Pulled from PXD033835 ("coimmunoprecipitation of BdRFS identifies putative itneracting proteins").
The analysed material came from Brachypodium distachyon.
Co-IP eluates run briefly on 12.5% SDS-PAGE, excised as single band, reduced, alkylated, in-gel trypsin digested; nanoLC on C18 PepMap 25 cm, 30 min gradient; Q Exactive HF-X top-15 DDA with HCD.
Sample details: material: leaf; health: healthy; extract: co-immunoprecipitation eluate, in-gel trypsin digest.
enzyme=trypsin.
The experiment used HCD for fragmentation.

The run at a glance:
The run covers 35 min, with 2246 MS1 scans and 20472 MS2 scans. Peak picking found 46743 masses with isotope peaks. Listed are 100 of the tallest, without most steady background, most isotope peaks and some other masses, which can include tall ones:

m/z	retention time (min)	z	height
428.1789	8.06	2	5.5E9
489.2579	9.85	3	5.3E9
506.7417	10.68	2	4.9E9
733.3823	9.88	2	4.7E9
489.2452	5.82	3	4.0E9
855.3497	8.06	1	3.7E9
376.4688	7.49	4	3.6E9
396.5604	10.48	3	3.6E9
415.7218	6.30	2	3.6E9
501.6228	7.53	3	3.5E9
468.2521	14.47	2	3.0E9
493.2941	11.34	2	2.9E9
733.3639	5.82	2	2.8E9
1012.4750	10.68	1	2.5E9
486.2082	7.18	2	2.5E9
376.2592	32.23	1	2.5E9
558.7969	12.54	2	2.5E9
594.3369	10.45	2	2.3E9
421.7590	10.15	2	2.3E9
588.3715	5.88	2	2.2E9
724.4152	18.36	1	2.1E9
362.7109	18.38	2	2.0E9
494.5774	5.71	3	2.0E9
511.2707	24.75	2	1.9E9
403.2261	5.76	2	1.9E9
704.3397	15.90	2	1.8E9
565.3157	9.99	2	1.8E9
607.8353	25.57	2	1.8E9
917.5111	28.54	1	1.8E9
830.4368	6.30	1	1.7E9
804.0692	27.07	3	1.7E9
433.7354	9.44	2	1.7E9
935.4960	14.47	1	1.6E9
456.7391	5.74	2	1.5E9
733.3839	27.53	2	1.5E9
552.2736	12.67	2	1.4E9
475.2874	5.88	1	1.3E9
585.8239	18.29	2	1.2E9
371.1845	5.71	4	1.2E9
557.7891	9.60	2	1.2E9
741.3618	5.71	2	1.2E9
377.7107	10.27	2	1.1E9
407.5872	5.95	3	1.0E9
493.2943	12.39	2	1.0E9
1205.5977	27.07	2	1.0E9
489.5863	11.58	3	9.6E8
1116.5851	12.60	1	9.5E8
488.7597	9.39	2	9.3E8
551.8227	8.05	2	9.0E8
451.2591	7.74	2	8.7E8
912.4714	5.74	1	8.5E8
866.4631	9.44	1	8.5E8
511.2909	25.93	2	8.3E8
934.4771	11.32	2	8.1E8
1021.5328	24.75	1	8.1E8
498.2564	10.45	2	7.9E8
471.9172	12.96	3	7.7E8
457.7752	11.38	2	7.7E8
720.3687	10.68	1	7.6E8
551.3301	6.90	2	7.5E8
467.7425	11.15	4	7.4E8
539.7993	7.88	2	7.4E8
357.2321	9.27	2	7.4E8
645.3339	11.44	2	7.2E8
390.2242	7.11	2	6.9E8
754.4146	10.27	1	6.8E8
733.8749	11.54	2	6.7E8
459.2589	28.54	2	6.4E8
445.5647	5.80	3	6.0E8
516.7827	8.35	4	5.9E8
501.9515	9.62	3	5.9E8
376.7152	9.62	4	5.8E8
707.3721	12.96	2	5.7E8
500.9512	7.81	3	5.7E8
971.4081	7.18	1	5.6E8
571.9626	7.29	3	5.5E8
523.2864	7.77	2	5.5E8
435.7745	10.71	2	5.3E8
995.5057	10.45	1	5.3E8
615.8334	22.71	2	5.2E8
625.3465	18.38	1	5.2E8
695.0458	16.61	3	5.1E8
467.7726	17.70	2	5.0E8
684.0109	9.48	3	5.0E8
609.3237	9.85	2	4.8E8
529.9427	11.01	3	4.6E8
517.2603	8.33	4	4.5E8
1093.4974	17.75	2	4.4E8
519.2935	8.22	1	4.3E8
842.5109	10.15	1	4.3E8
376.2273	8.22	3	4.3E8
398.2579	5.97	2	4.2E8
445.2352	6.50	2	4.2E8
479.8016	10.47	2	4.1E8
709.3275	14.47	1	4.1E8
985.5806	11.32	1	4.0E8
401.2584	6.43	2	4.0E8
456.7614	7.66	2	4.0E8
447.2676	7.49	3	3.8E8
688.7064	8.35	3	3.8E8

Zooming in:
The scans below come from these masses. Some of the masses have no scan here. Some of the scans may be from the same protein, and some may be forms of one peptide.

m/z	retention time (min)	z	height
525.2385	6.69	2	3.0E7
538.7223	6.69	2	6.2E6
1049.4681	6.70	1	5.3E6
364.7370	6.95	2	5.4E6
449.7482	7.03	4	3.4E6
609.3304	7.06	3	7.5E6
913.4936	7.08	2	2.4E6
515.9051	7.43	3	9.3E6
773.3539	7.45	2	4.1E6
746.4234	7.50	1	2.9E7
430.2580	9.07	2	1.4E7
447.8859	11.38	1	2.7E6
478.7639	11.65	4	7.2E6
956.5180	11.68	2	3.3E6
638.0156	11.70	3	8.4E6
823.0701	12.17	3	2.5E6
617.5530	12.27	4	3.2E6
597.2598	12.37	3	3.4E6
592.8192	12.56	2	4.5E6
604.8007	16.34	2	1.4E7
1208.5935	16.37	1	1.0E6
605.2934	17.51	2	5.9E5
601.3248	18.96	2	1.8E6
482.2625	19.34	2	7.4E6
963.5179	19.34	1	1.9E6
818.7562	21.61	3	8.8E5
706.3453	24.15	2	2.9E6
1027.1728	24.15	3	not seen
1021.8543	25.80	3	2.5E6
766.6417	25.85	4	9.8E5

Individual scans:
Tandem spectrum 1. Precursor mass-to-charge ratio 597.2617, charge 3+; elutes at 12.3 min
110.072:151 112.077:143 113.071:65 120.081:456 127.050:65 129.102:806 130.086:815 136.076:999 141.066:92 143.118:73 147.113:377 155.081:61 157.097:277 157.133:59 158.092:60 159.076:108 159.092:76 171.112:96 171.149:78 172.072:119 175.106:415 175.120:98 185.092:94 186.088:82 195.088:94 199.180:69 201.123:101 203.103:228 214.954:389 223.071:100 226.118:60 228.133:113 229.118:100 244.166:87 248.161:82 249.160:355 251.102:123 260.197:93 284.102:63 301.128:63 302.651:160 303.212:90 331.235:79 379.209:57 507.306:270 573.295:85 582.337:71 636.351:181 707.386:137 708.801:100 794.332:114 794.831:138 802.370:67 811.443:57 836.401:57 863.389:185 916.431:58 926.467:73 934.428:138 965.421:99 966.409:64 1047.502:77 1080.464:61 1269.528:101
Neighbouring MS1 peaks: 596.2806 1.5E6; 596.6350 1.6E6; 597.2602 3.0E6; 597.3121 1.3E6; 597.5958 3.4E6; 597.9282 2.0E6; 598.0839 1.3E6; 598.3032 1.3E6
Peak annotations: no ion series assigned
Assignment: no peptide assigned

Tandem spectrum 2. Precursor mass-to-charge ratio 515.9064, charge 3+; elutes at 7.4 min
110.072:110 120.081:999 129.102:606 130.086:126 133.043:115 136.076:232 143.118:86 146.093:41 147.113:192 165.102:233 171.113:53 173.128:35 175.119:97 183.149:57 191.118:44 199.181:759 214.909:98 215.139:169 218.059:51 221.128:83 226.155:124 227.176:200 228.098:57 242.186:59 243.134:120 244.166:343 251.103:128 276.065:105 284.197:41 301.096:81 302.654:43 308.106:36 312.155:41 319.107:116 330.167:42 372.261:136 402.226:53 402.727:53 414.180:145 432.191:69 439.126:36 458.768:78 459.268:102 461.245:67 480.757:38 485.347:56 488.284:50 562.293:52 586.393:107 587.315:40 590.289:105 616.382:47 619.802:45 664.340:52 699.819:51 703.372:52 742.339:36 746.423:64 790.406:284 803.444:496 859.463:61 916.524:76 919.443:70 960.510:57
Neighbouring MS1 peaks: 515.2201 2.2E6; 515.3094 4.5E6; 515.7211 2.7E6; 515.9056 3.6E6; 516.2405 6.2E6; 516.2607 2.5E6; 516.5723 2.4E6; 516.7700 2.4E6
Peak annotations: 147.11 is y1 +K; 488.28 is y4 +NNL; 616.38 is y5 +K; 859.46 is y7 +NE; 960.51 is y8 +T; 480.76 is y8^2; 562.29 is y9^2 +Y; 619.80 is y10^2 +D; 699.82 is y11^2 +C[Carbamidomethyl]; 308.11 is b2 +FC[Carbamidomethyl]; 129.10 is y1-18; 130.09 is y1-17; 242.19 is y2-18; 439.13 is C[Carbamidomethyl]DY internal; 120.08 is F immonium; 133.04 is C(cam) immonium; 136.08 is Y immonium
Assignment: FC[Carbamidomethyl]DYTNEKNNLK 99%

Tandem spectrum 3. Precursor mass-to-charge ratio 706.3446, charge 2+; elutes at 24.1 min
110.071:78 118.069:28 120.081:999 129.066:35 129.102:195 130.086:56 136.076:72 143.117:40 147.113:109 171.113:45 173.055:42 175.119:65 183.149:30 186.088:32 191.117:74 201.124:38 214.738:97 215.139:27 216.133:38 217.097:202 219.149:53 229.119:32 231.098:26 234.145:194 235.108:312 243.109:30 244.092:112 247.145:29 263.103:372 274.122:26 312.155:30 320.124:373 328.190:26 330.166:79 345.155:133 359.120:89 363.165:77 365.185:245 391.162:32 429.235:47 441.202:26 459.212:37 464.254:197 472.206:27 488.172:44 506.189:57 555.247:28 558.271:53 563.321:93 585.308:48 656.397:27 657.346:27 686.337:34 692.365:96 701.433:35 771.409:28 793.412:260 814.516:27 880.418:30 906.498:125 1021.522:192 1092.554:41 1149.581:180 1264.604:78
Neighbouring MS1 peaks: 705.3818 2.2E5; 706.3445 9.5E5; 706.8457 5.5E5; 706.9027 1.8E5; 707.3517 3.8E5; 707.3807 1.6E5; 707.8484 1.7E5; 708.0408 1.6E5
Peak annotations: 147.11 is y1 +K; 234.15 is y2 +S; 365.19 is y3 +M; 464.25 is y4 +V; 563.32 is y5 +V; 692.37 is y6 +E; 793.41 is y7 +T; 906.50 is y8 +L; 1021.52 is y9 +D; 1092.55 is y10 +A; 1149.58 is y11 +G; 1264.60 is y12 +D; 263.10 is b2 +FD; 320.12 is b3 +G; 391.16 is b4 +A; 506.19 is b5 +D; 129.10 is y1-18; 130.09 is y1-17; 216.13 is y2-18; 235.11 is a2; 363.17 is a4; 129.07 is GA internal; 173.06 is DG internal; 201.12 is DL-28 internal; 215.14 is LT internal; 229.12 is DL internal; 231.10 is TE internal; 244.09 is DGA internal; 312.16 is DLT-18 internal; 328.19 is EVV internal; 330.17 is DLT internal; 359.12 is DGAD internal; 429.24 is TEVV internal; 120.08 is F immonium
Assignment: FDGADLTEVVMSK 99%

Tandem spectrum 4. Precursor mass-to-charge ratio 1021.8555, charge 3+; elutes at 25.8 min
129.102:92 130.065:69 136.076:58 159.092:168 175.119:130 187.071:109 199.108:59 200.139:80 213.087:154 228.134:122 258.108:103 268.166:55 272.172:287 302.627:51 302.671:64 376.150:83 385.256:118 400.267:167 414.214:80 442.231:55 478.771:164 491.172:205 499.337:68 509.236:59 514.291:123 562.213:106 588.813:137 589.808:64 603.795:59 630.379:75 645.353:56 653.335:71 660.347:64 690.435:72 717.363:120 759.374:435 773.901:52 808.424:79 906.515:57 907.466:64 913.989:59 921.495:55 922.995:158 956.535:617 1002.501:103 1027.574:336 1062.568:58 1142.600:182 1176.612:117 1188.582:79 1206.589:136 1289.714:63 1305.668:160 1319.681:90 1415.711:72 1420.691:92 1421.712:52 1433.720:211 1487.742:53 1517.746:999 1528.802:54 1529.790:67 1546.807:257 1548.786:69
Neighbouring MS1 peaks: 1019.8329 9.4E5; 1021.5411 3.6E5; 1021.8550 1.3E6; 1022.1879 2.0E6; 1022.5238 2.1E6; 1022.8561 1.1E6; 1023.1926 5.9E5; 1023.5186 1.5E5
Peak annotations: 175.12 is y1 +R; 272.17 is y2 +P; 400.27 is y3 +K; 499.34 is y4 +V; 630.38 is y5 +M; 956.54 is y8 +PTQ; 478.77 is y8^2; 1027.57 is y9 +A; 514.29 is y9^2; 1142.60 is y10 +D; 1305.67 is y11 +Y; 653.34 is y11^2; 1420.69 is y12 +D; 1517.75 is y13 +P; 759.37 is y13^2; 187.07 is b2 +EG; 258.11 is b3 +A; 1206.59 is b12; 603.80 is b12^2; 1319.68 is b13 +L; 660.35 is b13^2; 1433.72 is b14 +N; 717.36 is b14^2; 1546.81 is b15 +I; 773.90 is b15^2; 509.24 is b6-18; 1002.50 is b11-18; 1188.58 is b12-18; 1415.71 is b14-18; 1528.80 is b15-18; 1529.79 is b15-17; 199.11 is PT internal; 200.14 is LN-28 internal; 213.09 is PD internal; 228.13 is LN internal; 376.15 is PDY internal; 414.21 is WLN internal; 562.21 is PDYDA internal; 136.08 is Y immonium; 159.09 is W immonium
Assignment: EGAPTAVSHGLWLNIPDYDAPTQMVKPR 99%

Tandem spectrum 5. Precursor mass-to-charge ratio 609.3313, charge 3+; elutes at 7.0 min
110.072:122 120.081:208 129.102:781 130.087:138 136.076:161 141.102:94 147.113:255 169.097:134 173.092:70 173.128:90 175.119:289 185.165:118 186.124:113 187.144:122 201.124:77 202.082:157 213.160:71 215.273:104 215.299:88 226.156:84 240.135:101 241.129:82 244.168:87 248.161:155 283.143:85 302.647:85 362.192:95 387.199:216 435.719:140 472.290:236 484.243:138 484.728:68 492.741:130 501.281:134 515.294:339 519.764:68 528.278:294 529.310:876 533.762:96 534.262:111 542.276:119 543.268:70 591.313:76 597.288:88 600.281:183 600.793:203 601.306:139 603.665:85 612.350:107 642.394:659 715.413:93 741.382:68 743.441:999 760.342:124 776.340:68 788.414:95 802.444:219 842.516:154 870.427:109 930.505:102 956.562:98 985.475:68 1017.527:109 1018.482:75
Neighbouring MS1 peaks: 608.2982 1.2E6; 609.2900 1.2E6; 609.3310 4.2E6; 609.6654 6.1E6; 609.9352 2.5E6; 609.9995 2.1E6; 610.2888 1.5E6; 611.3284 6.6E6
Peak annotations: 175.12 is y1 +R; 472.29 is y4 +PTV; 529.31 is y5 +G; 642.39 is y6 +L; 743.44 is y7 +T; 842.52 is y8 +V; 956.56 is y9 +N; 387.20 is b3 +TRE; 612.35 is b5 +PK; 741.38 is b6 +E; 870.43 is b7 +E; 435.72 is b7^2; 492.74 is b8^2 +N; 542.28 is b9^2 +V; 241.13 is b2-17; 362.19 is b6-18^2; 533.76 is b9-17^2; 173.13 is VT-28 internal; 201.12 is VT internal; 226.16 is PK internal; 484.24 is EPKE internal; 534.26 is b9-17^2 isotope
Assignment: TREPKEENVTLGPTVR 99%

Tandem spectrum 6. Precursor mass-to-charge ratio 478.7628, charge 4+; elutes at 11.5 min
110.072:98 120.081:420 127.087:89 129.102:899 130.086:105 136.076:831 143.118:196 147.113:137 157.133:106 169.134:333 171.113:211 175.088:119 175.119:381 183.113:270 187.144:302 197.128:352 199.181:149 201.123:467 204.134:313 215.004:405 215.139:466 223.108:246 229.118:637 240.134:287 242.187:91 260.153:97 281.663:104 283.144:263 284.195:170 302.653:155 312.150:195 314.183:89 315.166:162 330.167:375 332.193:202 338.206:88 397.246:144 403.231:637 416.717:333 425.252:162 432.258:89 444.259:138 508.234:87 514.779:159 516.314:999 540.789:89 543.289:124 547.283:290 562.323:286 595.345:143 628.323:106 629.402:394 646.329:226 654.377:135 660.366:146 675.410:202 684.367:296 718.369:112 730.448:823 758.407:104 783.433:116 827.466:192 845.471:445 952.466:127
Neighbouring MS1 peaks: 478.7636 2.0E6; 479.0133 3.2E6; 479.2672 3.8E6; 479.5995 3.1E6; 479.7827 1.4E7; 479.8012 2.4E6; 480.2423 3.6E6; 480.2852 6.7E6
Peak annotations: 175.12 is y1 +R; 260.15 is y4^2 +STR; 416.72 is y7^2 +PTD; 514.78 is y9^2 +PV; 171.11 is b2 +IG; 684.37 is b6; 783.43 is b7 +V; 143.12 is a2
Assignment: IGRIEDVTPVPTDSTRR 90%
Probably co-isolated: ELLKEYIDREK/3 at m/z 479.27, with 147.11 is y1; 432.26 is y3; 547.28 is y4; 660.37 is y5; 952.47 is y7

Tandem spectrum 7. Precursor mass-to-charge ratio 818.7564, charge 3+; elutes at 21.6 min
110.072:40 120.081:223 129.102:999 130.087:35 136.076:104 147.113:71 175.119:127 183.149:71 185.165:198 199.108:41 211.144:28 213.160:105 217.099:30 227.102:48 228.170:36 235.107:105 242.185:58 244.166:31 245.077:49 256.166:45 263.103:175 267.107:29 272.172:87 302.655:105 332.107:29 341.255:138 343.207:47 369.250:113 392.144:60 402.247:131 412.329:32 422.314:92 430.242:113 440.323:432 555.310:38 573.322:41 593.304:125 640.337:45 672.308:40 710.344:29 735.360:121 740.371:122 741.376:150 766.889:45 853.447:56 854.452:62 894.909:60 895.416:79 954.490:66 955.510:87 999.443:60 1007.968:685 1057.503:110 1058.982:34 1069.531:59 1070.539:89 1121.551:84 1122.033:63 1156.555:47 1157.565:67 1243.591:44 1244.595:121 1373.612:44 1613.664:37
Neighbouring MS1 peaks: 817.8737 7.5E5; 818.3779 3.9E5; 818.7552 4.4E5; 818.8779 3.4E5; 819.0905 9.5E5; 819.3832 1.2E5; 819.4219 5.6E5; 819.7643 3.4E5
Peak annotations: 175.12 is y1 +R; 402.25 is y3 +IN; 735.36 is y11^2; 1007.97 is y16^2; 1057.50 is y17^2 +V; 1121.55 is y18^2 +K; 213.16 is b2 +VI; 341.26 is b3 +K; 440.32 is b4 +V; 422.31 is b4-18; 185.17 is a2; 412.33 is a4; 120.08 is F immonium; 136.08 is Y immonium
Assignment: VIKVPEGFDYELYNRNDINR 90%

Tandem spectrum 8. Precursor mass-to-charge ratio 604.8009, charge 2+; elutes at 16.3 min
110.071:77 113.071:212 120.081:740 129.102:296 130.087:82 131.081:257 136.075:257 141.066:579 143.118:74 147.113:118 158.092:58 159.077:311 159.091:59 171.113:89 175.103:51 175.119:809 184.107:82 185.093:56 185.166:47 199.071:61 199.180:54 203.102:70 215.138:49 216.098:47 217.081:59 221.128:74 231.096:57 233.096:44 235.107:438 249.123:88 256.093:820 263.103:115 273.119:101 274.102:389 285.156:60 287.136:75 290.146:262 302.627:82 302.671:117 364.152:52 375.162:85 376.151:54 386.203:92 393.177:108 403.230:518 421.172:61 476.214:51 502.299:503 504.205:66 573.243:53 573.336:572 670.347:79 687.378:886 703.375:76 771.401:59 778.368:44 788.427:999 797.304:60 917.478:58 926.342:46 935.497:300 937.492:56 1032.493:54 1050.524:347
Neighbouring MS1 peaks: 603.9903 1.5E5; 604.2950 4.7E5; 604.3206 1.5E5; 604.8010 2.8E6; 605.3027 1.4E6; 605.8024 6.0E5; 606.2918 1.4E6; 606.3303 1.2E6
Peak annotations: 175.12 is y1 +R; 290.15 is y2 +D; 403.23 is y3 +I; 502.30 is y4 +V; 573.34 is y5 +A; 687.38 is y6 +N; 788.43 is y7 +T; 935.50 is y8 +F; 1050.52 is y9 +D; 159.08 is b2 +GT; 274.10 is b3 +D; 421.17 is b4 +F; 158.09 is y1-17; 273.12 is y2-17; 386.20 is y3-17; 670.35 is y6-17; 771.40 is y7-17; 917.48 is y8-18; 141.07 is b2-18; 256.09 is b3-18; 504.21 is b5-18; 131.08 is a2; 393.18 is a4; 143.12 is AV-28 internal; 171.11 is AV internal; 199.07 is TD-18 internal; 216.10 is TN internal; 217.08 is TD internal; 221.13 is FT-28 internal; 235.11 is DF-28 internal; 249.12 is FT internal; 263.10 is DF internal; 285.16 is NAV internal; 287.14 is TNA internal; 364.15 is TDF internal; 120.08 is F immonium
Assignment: GTDFTNAVIDR 99%

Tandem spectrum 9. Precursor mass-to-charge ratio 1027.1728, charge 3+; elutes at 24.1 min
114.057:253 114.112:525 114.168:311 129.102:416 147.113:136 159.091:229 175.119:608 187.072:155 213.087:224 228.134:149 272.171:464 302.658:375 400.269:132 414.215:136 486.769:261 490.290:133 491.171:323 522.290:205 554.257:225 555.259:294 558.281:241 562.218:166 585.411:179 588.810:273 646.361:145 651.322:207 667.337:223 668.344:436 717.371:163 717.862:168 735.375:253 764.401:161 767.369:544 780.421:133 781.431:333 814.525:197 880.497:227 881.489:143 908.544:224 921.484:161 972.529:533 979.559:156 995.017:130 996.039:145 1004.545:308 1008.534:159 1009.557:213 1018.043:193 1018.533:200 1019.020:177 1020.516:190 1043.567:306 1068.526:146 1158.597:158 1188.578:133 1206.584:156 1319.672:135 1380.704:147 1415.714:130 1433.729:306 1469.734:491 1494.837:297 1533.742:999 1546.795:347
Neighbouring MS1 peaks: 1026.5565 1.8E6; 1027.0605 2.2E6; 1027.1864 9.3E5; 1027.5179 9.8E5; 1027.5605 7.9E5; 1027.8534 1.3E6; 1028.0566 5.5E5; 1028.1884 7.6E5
Relative to scan 4, the neutral mass is about 15.95 Da heavier. Shared peaks include that scan's b12, b13, b14, b14^2, b15, y1, y2 and y3.
Peak annotations: 175.12 is y1 +R; 272.17 is y2 +P; 400.27 is y3 +K; 646.36 is y5 +M[Oxidation]V; 972.53 is y8 +PTQ; 486.77 is y8^2; 1043.57 is y9 +A; 522.29 is y9^2; 1158.60 is y10 +D; 1533.74 is y13 +PDY; 767.37 is y13^2; 187.07 is b2 +EG; 1020.52 is b11; 1206.58 is b12 +W; 1319.67 is b13 +L; 1433.73 is b14 +N; 717.37 is b14^2; 1546.80 is b15 +I; 490.29 is y9-64^2; 1469.73 is y13-64; 735.38 is y13-64^2; 1188.58 is b12-18; 1415.71 is b14-18; 414.22 is WLN internal; 562.22 is PDYDA internal; 159.09 is W immonium
Assignment: EGAPTAVSHGLWLNIPDYDAPTQM[Oxidation]VKPR 90%

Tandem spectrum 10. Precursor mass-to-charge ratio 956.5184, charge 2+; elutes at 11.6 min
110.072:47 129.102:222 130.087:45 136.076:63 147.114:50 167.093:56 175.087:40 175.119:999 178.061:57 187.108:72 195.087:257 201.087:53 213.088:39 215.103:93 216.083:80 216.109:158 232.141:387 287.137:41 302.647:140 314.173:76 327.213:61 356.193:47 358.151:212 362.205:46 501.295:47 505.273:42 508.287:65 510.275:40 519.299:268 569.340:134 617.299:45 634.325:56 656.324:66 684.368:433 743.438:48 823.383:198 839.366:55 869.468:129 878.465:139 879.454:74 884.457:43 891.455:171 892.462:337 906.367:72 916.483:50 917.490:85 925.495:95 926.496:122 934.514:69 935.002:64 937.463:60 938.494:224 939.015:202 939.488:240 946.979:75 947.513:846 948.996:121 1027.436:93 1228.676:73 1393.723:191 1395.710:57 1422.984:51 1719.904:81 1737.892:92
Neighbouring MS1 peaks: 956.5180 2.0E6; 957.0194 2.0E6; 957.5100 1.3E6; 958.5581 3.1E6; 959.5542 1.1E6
Peak annotations: 175.12 is y1 +R; 519.30 is y4 +STR; 634.33 is y5 +D; 1228.68 is y11; 327.21 is b3 +IGR; 569.34 is b5 +IE; 684.37 is b6 +D; 1393.72 is b13; 1737.89 is b16 +STR; 869.47 is b16^2; 501.30 is y4-18; 617.30 is y5-17; 891.46 is y16-17^2; 1719.90 is b16-18; 947.51 is p-18^2; 187.11 is DV-28 internal; 215.10 is DV internal
Assignment: IGRIEDVTPVPTDSTRR 90%

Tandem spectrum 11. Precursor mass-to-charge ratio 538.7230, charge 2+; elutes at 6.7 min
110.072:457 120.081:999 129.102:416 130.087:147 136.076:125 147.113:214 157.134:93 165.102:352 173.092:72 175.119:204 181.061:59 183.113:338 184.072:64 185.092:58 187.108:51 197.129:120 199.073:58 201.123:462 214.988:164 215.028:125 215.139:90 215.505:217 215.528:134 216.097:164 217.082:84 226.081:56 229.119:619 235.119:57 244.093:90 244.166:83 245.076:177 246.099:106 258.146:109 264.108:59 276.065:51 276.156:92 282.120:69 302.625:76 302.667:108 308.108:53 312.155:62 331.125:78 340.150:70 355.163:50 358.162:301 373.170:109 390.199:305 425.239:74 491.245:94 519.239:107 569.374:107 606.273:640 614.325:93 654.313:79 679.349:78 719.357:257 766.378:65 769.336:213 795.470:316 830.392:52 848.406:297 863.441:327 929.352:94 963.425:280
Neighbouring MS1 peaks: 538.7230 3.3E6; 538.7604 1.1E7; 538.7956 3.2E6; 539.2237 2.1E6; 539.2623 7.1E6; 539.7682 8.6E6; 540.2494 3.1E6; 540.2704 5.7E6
Relative to scan 2, this peptide measures about 469.27 Da lighter. Shared peaks include that scan's b2 and y1. Moved by the same mass: that scan's y7 to 390.20 (y3 here), y8 to 491.25 (y4 here).
Peak annotations: 147.11 is y1 +K; 276.16 is y2 +E; 390.20 is y3 +N; 491.25 is y4 +T; 654.31 is y5 +Y; 769.34 is y6 +D; 929.35 is y7 +C[Carbamidomethyl]; 308.11 is b2 +FC[Carbamidomethyl]; 129.10 is y1-18; 130.09 is y1-17; 258.15 is y2-18; 373.17 is y3-17; 120.08 is F immonium; 136.08 is Y immonium
Assignment: FC[Carbamidomethyl]DYTNEK 99%

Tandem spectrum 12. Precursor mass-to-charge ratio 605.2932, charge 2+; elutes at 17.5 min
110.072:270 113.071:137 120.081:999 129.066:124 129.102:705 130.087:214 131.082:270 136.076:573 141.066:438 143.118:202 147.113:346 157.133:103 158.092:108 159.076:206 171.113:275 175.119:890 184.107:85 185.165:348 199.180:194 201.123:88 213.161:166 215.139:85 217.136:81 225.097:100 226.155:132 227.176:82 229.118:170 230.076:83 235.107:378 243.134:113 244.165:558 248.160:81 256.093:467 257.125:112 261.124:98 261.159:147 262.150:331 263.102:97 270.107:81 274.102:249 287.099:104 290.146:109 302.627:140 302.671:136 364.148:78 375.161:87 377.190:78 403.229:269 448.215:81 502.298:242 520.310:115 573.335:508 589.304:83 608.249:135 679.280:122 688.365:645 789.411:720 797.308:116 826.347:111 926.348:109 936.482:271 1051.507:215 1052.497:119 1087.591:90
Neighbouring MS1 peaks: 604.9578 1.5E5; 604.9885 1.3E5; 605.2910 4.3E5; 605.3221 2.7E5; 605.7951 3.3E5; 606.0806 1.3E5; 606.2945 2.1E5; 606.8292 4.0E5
Against scan 8, this peptide measures about 0.98 Da heavier. Recurring here: that scan's b2, b3, y1, y2, y3, y4 and y5. Shifted by that mass: scan 8's y6 to 688.37, y7 to 789.41, y8 to 936.48, y9 to 1051.51.
Peak annotations: 175.12 is y1 +R; 290.15 is y2 +D; 403.23 is y3 +I; 502.30 is y4 +V; 573.34 is y5 +A; 688.37 is y6 +N[Deamidated]; 789.41 is y7 +T; 936.48 is y8 +F; 1051.51 is y9 +D; 159.08 is b2 +GT; 274.10 is b3 +D; 158.09 is y1-17; 141.07 is b2-18; 256.09 is b3-18; 131.08 is a2; 143.12 is AV-28 internal; 171.11 is AV internal; 185.17 is VI-28 internal; 201.12 is ID-28 internal; 213.16 is VI internal; 229.12 is ID internal; 235.11 is DF-28 internal; 263.10 is DF internal; 364.15 is TDF internal; 120.08 is F immonium
Assignment: GTDFTN[Deamidated]AVIDR 99%

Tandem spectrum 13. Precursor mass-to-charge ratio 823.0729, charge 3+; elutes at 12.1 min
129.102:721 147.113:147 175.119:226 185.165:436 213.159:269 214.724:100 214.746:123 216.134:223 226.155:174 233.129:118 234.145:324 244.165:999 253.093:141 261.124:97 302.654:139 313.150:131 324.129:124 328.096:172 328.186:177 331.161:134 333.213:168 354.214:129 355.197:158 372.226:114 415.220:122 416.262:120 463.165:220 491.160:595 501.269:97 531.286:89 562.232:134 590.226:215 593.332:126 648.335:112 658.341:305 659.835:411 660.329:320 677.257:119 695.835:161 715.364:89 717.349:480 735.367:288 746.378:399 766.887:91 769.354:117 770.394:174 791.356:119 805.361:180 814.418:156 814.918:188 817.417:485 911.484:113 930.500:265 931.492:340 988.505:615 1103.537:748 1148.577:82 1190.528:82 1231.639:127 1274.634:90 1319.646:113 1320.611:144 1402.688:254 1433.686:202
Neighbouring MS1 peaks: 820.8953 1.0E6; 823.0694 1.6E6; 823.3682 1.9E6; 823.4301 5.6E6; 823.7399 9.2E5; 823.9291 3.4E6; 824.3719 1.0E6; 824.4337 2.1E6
Peak annotations: 175.12 is y1 +R; 416.26 is y4 +VAA; 531.29 is y5 +D; 746.38 is y7 +SQ; 817.42 is y8 +A; 930.50 is y9 +L; 1148.58 is y11 +AM[Oxidation]; 814.42 is b7; 695.84 is b13^2; 769.35 is b14^2 +M[Oxidation]
Assignment: VKADRDESSPYAAM[Oxidation]LASQDVAAR 90%

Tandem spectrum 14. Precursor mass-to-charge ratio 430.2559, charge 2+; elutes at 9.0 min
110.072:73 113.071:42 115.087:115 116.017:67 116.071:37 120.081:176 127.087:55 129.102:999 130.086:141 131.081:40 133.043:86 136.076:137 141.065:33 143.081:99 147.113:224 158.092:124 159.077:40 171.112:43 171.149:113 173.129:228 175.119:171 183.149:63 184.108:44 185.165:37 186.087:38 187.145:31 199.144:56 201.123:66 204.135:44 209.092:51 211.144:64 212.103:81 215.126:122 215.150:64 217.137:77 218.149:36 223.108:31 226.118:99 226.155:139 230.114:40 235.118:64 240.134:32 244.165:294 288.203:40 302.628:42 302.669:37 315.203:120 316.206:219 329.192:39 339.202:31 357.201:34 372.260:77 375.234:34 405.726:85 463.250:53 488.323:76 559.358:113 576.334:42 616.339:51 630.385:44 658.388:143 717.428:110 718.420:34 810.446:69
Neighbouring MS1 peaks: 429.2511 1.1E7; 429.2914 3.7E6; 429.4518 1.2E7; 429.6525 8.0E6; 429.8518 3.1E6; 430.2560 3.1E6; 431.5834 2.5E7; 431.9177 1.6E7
Peak annotations: 175.12 is y1 +R; 288.20 is y2 +L; 375.23 is y3 +S; 488.32 is y4 +L; 559.36 is y5 +A; 630.39 is y6 +A; 717.43 is y7 +S; 143.08 is b2 +AA; 230.11 is b3 +S; 158.09 is y1-17; 212.10 is b3-18; 115.09 is a2
Assignment: AASAALSLR 99%

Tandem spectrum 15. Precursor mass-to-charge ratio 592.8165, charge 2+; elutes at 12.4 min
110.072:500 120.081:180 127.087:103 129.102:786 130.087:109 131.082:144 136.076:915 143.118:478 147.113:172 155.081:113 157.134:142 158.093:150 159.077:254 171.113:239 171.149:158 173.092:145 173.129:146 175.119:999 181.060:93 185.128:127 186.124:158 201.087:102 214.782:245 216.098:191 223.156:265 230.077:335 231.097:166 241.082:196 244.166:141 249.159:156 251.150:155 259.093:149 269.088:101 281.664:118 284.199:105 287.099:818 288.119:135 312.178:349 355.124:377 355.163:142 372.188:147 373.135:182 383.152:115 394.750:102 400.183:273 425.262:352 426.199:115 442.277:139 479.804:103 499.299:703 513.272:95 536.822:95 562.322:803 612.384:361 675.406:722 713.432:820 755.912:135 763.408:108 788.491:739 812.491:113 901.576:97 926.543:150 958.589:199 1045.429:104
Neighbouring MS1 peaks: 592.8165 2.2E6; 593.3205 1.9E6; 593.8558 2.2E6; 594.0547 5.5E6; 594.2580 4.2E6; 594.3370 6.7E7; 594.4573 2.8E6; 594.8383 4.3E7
Peak annotations: 175.12 is y1 +R; 442.28 is y4 +PAV; 499.30 is y5 +G; 612.38 is y6 +L; 713.43 is y7 +T; 926.54 is y9 +NV; 259.09 is b2 +EE; 373.14 is b3 +N; 158.09 is y1-17; 241.08 is b2-18; 355.12 is b3-18; 231.10 is a2
Assignment: EENVTLGPAVR 99%

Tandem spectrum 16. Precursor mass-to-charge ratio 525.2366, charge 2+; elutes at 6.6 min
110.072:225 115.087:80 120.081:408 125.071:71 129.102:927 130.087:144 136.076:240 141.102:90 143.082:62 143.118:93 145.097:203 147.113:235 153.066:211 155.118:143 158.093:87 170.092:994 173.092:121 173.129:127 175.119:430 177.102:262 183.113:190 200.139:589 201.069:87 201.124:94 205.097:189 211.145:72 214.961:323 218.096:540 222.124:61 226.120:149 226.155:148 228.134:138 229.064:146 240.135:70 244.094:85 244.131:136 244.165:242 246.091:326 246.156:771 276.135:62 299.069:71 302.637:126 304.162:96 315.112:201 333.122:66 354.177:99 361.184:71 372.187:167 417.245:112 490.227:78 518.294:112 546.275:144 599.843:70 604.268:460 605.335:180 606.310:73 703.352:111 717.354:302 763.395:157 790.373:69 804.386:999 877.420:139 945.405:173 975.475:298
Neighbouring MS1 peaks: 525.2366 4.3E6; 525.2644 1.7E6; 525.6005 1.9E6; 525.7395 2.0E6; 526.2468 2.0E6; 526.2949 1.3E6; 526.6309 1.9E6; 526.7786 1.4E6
Peak annotations: 175.12 is y1 +R; 246.16 is y2 +A; 361.18 is y3 +D; 490.23 is y4 +E; 604.27 is y5 +N; 302.64 is y5^2; 717.35 is y6 +I; 804.39 is y7 +S; 246.09 is b2 +NM; 333.12 is b3 +S; 158.09 is y1-17; 229.06 is b2-17; 315.11 is b3-18; 218.10 is a2
Assignment: NMSINEDAR 99%

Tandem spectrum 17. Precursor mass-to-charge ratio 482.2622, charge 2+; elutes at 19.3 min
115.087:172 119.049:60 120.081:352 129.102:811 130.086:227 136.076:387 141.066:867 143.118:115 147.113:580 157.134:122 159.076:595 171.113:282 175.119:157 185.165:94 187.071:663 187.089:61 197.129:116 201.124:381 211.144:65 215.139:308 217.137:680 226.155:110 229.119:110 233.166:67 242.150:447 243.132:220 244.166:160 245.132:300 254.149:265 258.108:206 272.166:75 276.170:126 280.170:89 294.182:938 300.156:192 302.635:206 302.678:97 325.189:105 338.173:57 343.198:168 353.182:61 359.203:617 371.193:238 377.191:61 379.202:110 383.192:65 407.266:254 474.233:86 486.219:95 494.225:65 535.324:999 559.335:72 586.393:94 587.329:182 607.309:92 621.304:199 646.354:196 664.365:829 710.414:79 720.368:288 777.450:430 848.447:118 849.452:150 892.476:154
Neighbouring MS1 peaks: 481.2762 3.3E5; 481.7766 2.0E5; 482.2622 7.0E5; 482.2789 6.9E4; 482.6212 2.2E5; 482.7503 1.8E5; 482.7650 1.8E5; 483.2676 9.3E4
Peak annotations: 147.11 is y1 +K; 294.18 is y2 +F; 407.27 is y3 +I; 535.32 is y5 +GA; 664.37 is y6 +E; 777.45 is y7 +L; 892.48 is y8 +D; 187.07 is b2 +AD; 300.16 is b3 +L; 486.22 is b5 +EG; 129.10 is y1-18; 130.09 is y1-17; 276.17 is y2-18; 646.35 is y6-18; 159.08 is a2; 242.15 is GAI internal; 258.11 is EGA internal; 371.19 is LEGA internal; 120.08 is F immonium
Assignment: ADLEGAIFK 99%

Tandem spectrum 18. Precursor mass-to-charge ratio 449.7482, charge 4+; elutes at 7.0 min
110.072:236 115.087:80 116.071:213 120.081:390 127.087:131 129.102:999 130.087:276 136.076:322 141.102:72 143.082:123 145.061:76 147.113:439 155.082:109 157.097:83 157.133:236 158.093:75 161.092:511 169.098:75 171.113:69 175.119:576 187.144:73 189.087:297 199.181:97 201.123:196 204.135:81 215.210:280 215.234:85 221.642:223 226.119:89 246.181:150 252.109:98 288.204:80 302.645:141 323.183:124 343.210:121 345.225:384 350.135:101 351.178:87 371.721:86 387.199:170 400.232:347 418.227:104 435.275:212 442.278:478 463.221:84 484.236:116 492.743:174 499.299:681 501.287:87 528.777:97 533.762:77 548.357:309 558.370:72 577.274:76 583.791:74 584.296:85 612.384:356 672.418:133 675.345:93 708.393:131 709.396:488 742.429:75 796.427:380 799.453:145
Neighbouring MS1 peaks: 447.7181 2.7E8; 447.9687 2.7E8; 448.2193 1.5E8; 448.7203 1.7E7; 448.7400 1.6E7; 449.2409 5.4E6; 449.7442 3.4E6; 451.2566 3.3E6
Compared with scan 15, this peptide measures about 611.35 Da heavier. Recurring here: scan 15's y1, y4, y5 and y6.
Peak annotations: 175.12 is y1 +R; 345.23 is y3 +AV; 442.28 is y4 +P; 221.64 is y4^2; 499.30 is y5 +G; 612.38 is y6 +L; 387.20 is b3 +TRE; 492.74 is b8^2; 158.09 is y1-17; 533.76 is b9-17^2; 583.79 is b10-18^2; 226.12 is GPA internal; 584.30 is b10-18^2 isotope
Assignment: TREPKEENVTLGPAVR 90%

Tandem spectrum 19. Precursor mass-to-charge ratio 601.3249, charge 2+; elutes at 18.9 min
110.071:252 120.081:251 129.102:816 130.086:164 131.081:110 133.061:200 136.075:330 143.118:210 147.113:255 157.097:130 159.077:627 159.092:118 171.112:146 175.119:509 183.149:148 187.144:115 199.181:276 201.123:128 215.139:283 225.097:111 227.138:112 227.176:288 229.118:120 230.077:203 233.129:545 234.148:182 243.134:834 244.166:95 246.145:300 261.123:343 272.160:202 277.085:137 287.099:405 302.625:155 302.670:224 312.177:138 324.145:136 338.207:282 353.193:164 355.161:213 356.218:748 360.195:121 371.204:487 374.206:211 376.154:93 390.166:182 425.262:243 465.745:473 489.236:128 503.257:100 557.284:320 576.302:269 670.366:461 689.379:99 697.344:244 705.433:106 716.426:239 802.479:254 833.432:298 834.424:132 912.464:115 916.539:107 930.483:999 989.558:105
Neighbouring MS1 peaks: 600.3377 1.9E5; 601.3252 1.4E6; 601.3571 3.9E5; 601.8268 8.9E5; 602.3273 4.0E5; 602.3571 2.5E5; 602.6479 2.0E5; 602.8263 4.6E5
Peak annotations: 147.11 is y1 +K; 234.15 is y2 +S; 371.20 is y3 +H; 557.28 is y4 +W; 670.37 is y5 +L; 833.43 is y6 +Y; 930.48 is y7 +P; 465.75 is y7^2; 159.08 is b2 +TG; 272.16 is b3 +L; 129.10 is y1-18; 130.09 is y1-17; 353.19 is y3-18; 912.46 is y7-18; 131.08 is a2; 244.17 is a3; 374.21 is LPY internal; 697.34 is PYLWH internal; 110.07 is H immonium; 136.08 is Y immonium; 159.09 is W immonium
Assignment: TGLPYLWHSK 70%; else TGLPYIWHSK 25%
The sequence fits with Ile and with Leu.

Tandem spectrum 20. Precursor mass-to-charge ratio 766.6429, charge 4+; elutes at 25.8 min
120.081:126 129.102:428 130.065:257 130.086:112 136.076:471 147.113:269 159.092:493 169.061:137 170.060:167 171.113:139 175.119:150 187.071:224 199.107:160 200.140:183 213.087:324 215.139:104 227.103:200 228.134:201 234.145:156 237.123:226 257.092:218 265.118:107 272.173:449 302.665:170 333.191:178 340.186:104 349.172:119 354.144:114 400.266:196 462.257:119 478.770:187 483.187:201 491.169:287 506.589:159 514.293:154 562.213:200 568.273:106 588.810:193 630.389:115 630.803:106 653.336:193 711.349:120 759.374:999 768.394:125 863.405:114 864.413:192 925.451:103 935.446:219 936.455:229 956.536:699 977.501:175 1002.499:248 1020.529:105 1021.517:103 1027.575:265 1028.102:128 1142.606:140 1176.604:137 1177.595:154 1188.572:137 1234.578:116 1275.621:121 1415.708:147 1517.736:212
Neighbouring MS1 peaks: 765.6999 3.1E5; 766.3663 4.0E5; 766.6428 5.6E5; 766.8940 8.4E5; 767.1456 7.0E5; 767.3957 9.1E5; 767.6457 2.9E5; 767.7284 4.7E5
Same neutral mass as scan 4, at another charge and at about the same time. Shared peaks include scan 4's y8, y8^2, y9, y9^2, y10, y11^2, y13 and y13^2.
Peak annotations: 175.12 is y1 +R; 272.17 is y2 +P; 400.27 is y3 +K; 956.54 is y8; 478.77 is y8^2; 1027.58 is y9 +A; 514.29 is y9^2; 1142.61 is y10 +D; 653.34 is y11^2 +Y; 1517.74 is y13 +PD; 759.37 is y13^2; 506.59 is y13^3; 187.07 is b2 +EG; 1020.53 is b11; 864.41 is y15-17^2; 169.06 is b2-18; 1002.50 is b11-18; 1188.57 is b12-18; 1415.71 is b14-18; 171.11 is AV internal; 199.11 is PT internal; 200.14 is LN-28 internal; 213.09 is PD internal; 228.13 is LN internal; 562.21 is PDYDA internal; 136.08 is Y immonium; 159.09 is W immonium
Assignment: EGAPTAVSHGLWLNIPDYDAPTQMVKPR 90%

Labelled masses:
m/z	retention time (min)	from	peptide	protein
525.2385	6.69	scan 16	NMSINEDAR	Thylakoid lumenal 17.4 kDa protein, chloroplastic (A0A0Q3FCC2)
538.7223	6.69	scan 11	FC[Carbamidomethyl]DYTNEK	Thylakoid lumenal 17.4 kDa protein, chloroplastic (A0A0Q3FCC2)
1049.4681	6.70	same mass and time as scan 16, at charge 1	NMSINEDAR	Thylakoid lumenal 17.4 kDa protein, chloroplastic (A0A0Q3FCC2)
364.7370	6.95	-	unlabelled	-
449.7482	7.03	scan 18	TREPKEENVTLGPAVR	30S ribosomal protein S11, chloroplastic (I1IXJ1)
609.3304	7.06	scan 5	TREPKEENVTLGPTVR	a variant or close relative of 30S ribosomal protein S11, chloroplastic (I1IXJ1)
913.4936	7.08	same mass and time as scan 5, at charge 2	TREPKEENVTLGPTVR	a variant or close relative of 30S ribosomal protein S11, chloroplastic (I1IXJ1)
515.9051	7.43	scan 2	FC[Carbamidomethyl]DYTNEKNNLK	Thylakoid lumenal 17.4 kDa protein, chloroplastic (A0A0Q3FCC2)
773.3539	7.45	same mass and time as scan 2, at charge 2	FC[Carbamidomethyl]DYTNEKNNLK	Thylakoid lumenal 17.4 kDa protein, chloroplastic (A0A0Q3FCC2)
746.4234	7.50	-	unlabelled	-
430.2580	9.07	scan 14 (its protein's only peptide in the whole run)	AASAALSLR	Uncharacterized protein (I1ITS9) (rests on one peptide)
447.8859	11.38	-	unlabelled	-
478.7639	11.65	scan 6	IGRIEDVTPVPTDSTRR	30S ribosomal protein S11, chloroplastic (I1IXJ1)
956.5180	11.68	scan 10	IGRIEDVTPVPTDSTRR	30S ribosomal protein S11, chloroplastic (I1IXJ1)
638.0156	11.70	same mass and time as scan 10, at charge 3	IGRIEDVTPVPTDSTRR	30S ribosomal protein S11, chloroplastic (I1IXJ1)
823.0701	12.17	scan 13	VKADRDESSPYAAM[Oxidation]LASQDVAAR	30S ribosomal protein S11, chloroplastic (I1IXJ1)
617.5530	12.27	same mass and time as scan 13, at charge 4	VKADRDESSPYAAM[Oxidation]LASQDVAAR	30S ribosomal protein S11, chloroplastic (I1IXJ1)
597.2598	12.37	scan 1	unlabelled	-
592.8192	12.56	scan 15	EENVTLGPAVR	30S ribosomal protein S11, chloroplastic (I1IXJ1)
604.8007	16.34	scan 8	GTDFTNAVIDR	Thylakoid lumenal 17.4 kDa protein, chloroplastic (A0A0Q3FCC2)
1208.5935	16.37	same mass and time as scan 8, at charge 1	GTDFTNAVIDR	Thylakoid lumenal 17.4 kDa protein, chloroplastic (A0A0Q3FCC2)
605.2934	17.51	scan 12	GTDFTN[Deamidated]AVIDR	Thylakoid lumenal 17.4 kDa protein, chloroplastic (A0A0Q3FCC2)
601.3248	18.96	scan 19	TGLPYLWHSK (I or L uncertain)	UDP-arabinopyranose mutase (I1GQE9)
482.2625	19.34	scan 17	ADLEGAIFK	Thylakoid lumenal 17.4 kDa protein, chloroplastic (A0A0Q3FCC2)
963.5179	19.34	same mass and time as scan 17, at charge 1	ADLEGAIFK	Thylakoid lumenal 17.4 kDa protein, chloroplastic (A0A0Q3FCC2)
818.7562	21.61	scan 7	VIKVPEGFDYELYNRNDINR	UDP-arabinopyranose mutase (I1GQE9)
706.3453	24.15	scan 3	FDGADLTEVVMSK	Thylakoid lumenal 17.4 kDa protein, chloroplastic (A0A0Q3FCC2)
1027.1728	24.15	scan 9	EGAPTAVSHGLWLNIPDYDAPTQM[Oxidation]VKPR	UDP-arabinopyranose mutase (I1GQE9)
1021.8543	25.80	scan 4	EGAPTAVSHGLWLNIPDYDAPTQMVKPR	UDP-arabinopyranose mutase (I1GQE9)
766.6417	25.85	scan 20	EGAPTAVSHGLWLNIPDYDAPTQMVKPR	UDP-arabinopyranose mutase (I1GQE9)

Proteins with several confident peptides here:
- Scans 2, 3, 8, 11, 12, 16 and 17: 6 peptides of Thylakoid lumenal 17.4 kDa protein, chloroplastic (LOC100841350, A0A0Q3FCC2). These scans cover residues 107-118, 132-144, 154-164, 170-178 and 213-221 of its 227 residues.
- Scans 4, 7, 9, 19 and 20: 3 peptides of UDP-arabinopyranose mutase (LOC100838265, I1GQE9). These scans cover residues 58-77, 166-193 and 266-275 of its 369 residues.
- Scans 5, 6, 10, 13, 15 and 18: 5 peptides of 30S ribosomal protein S11, chloroplastic (LOC100838855, I1IXJ1) or of its close relatives.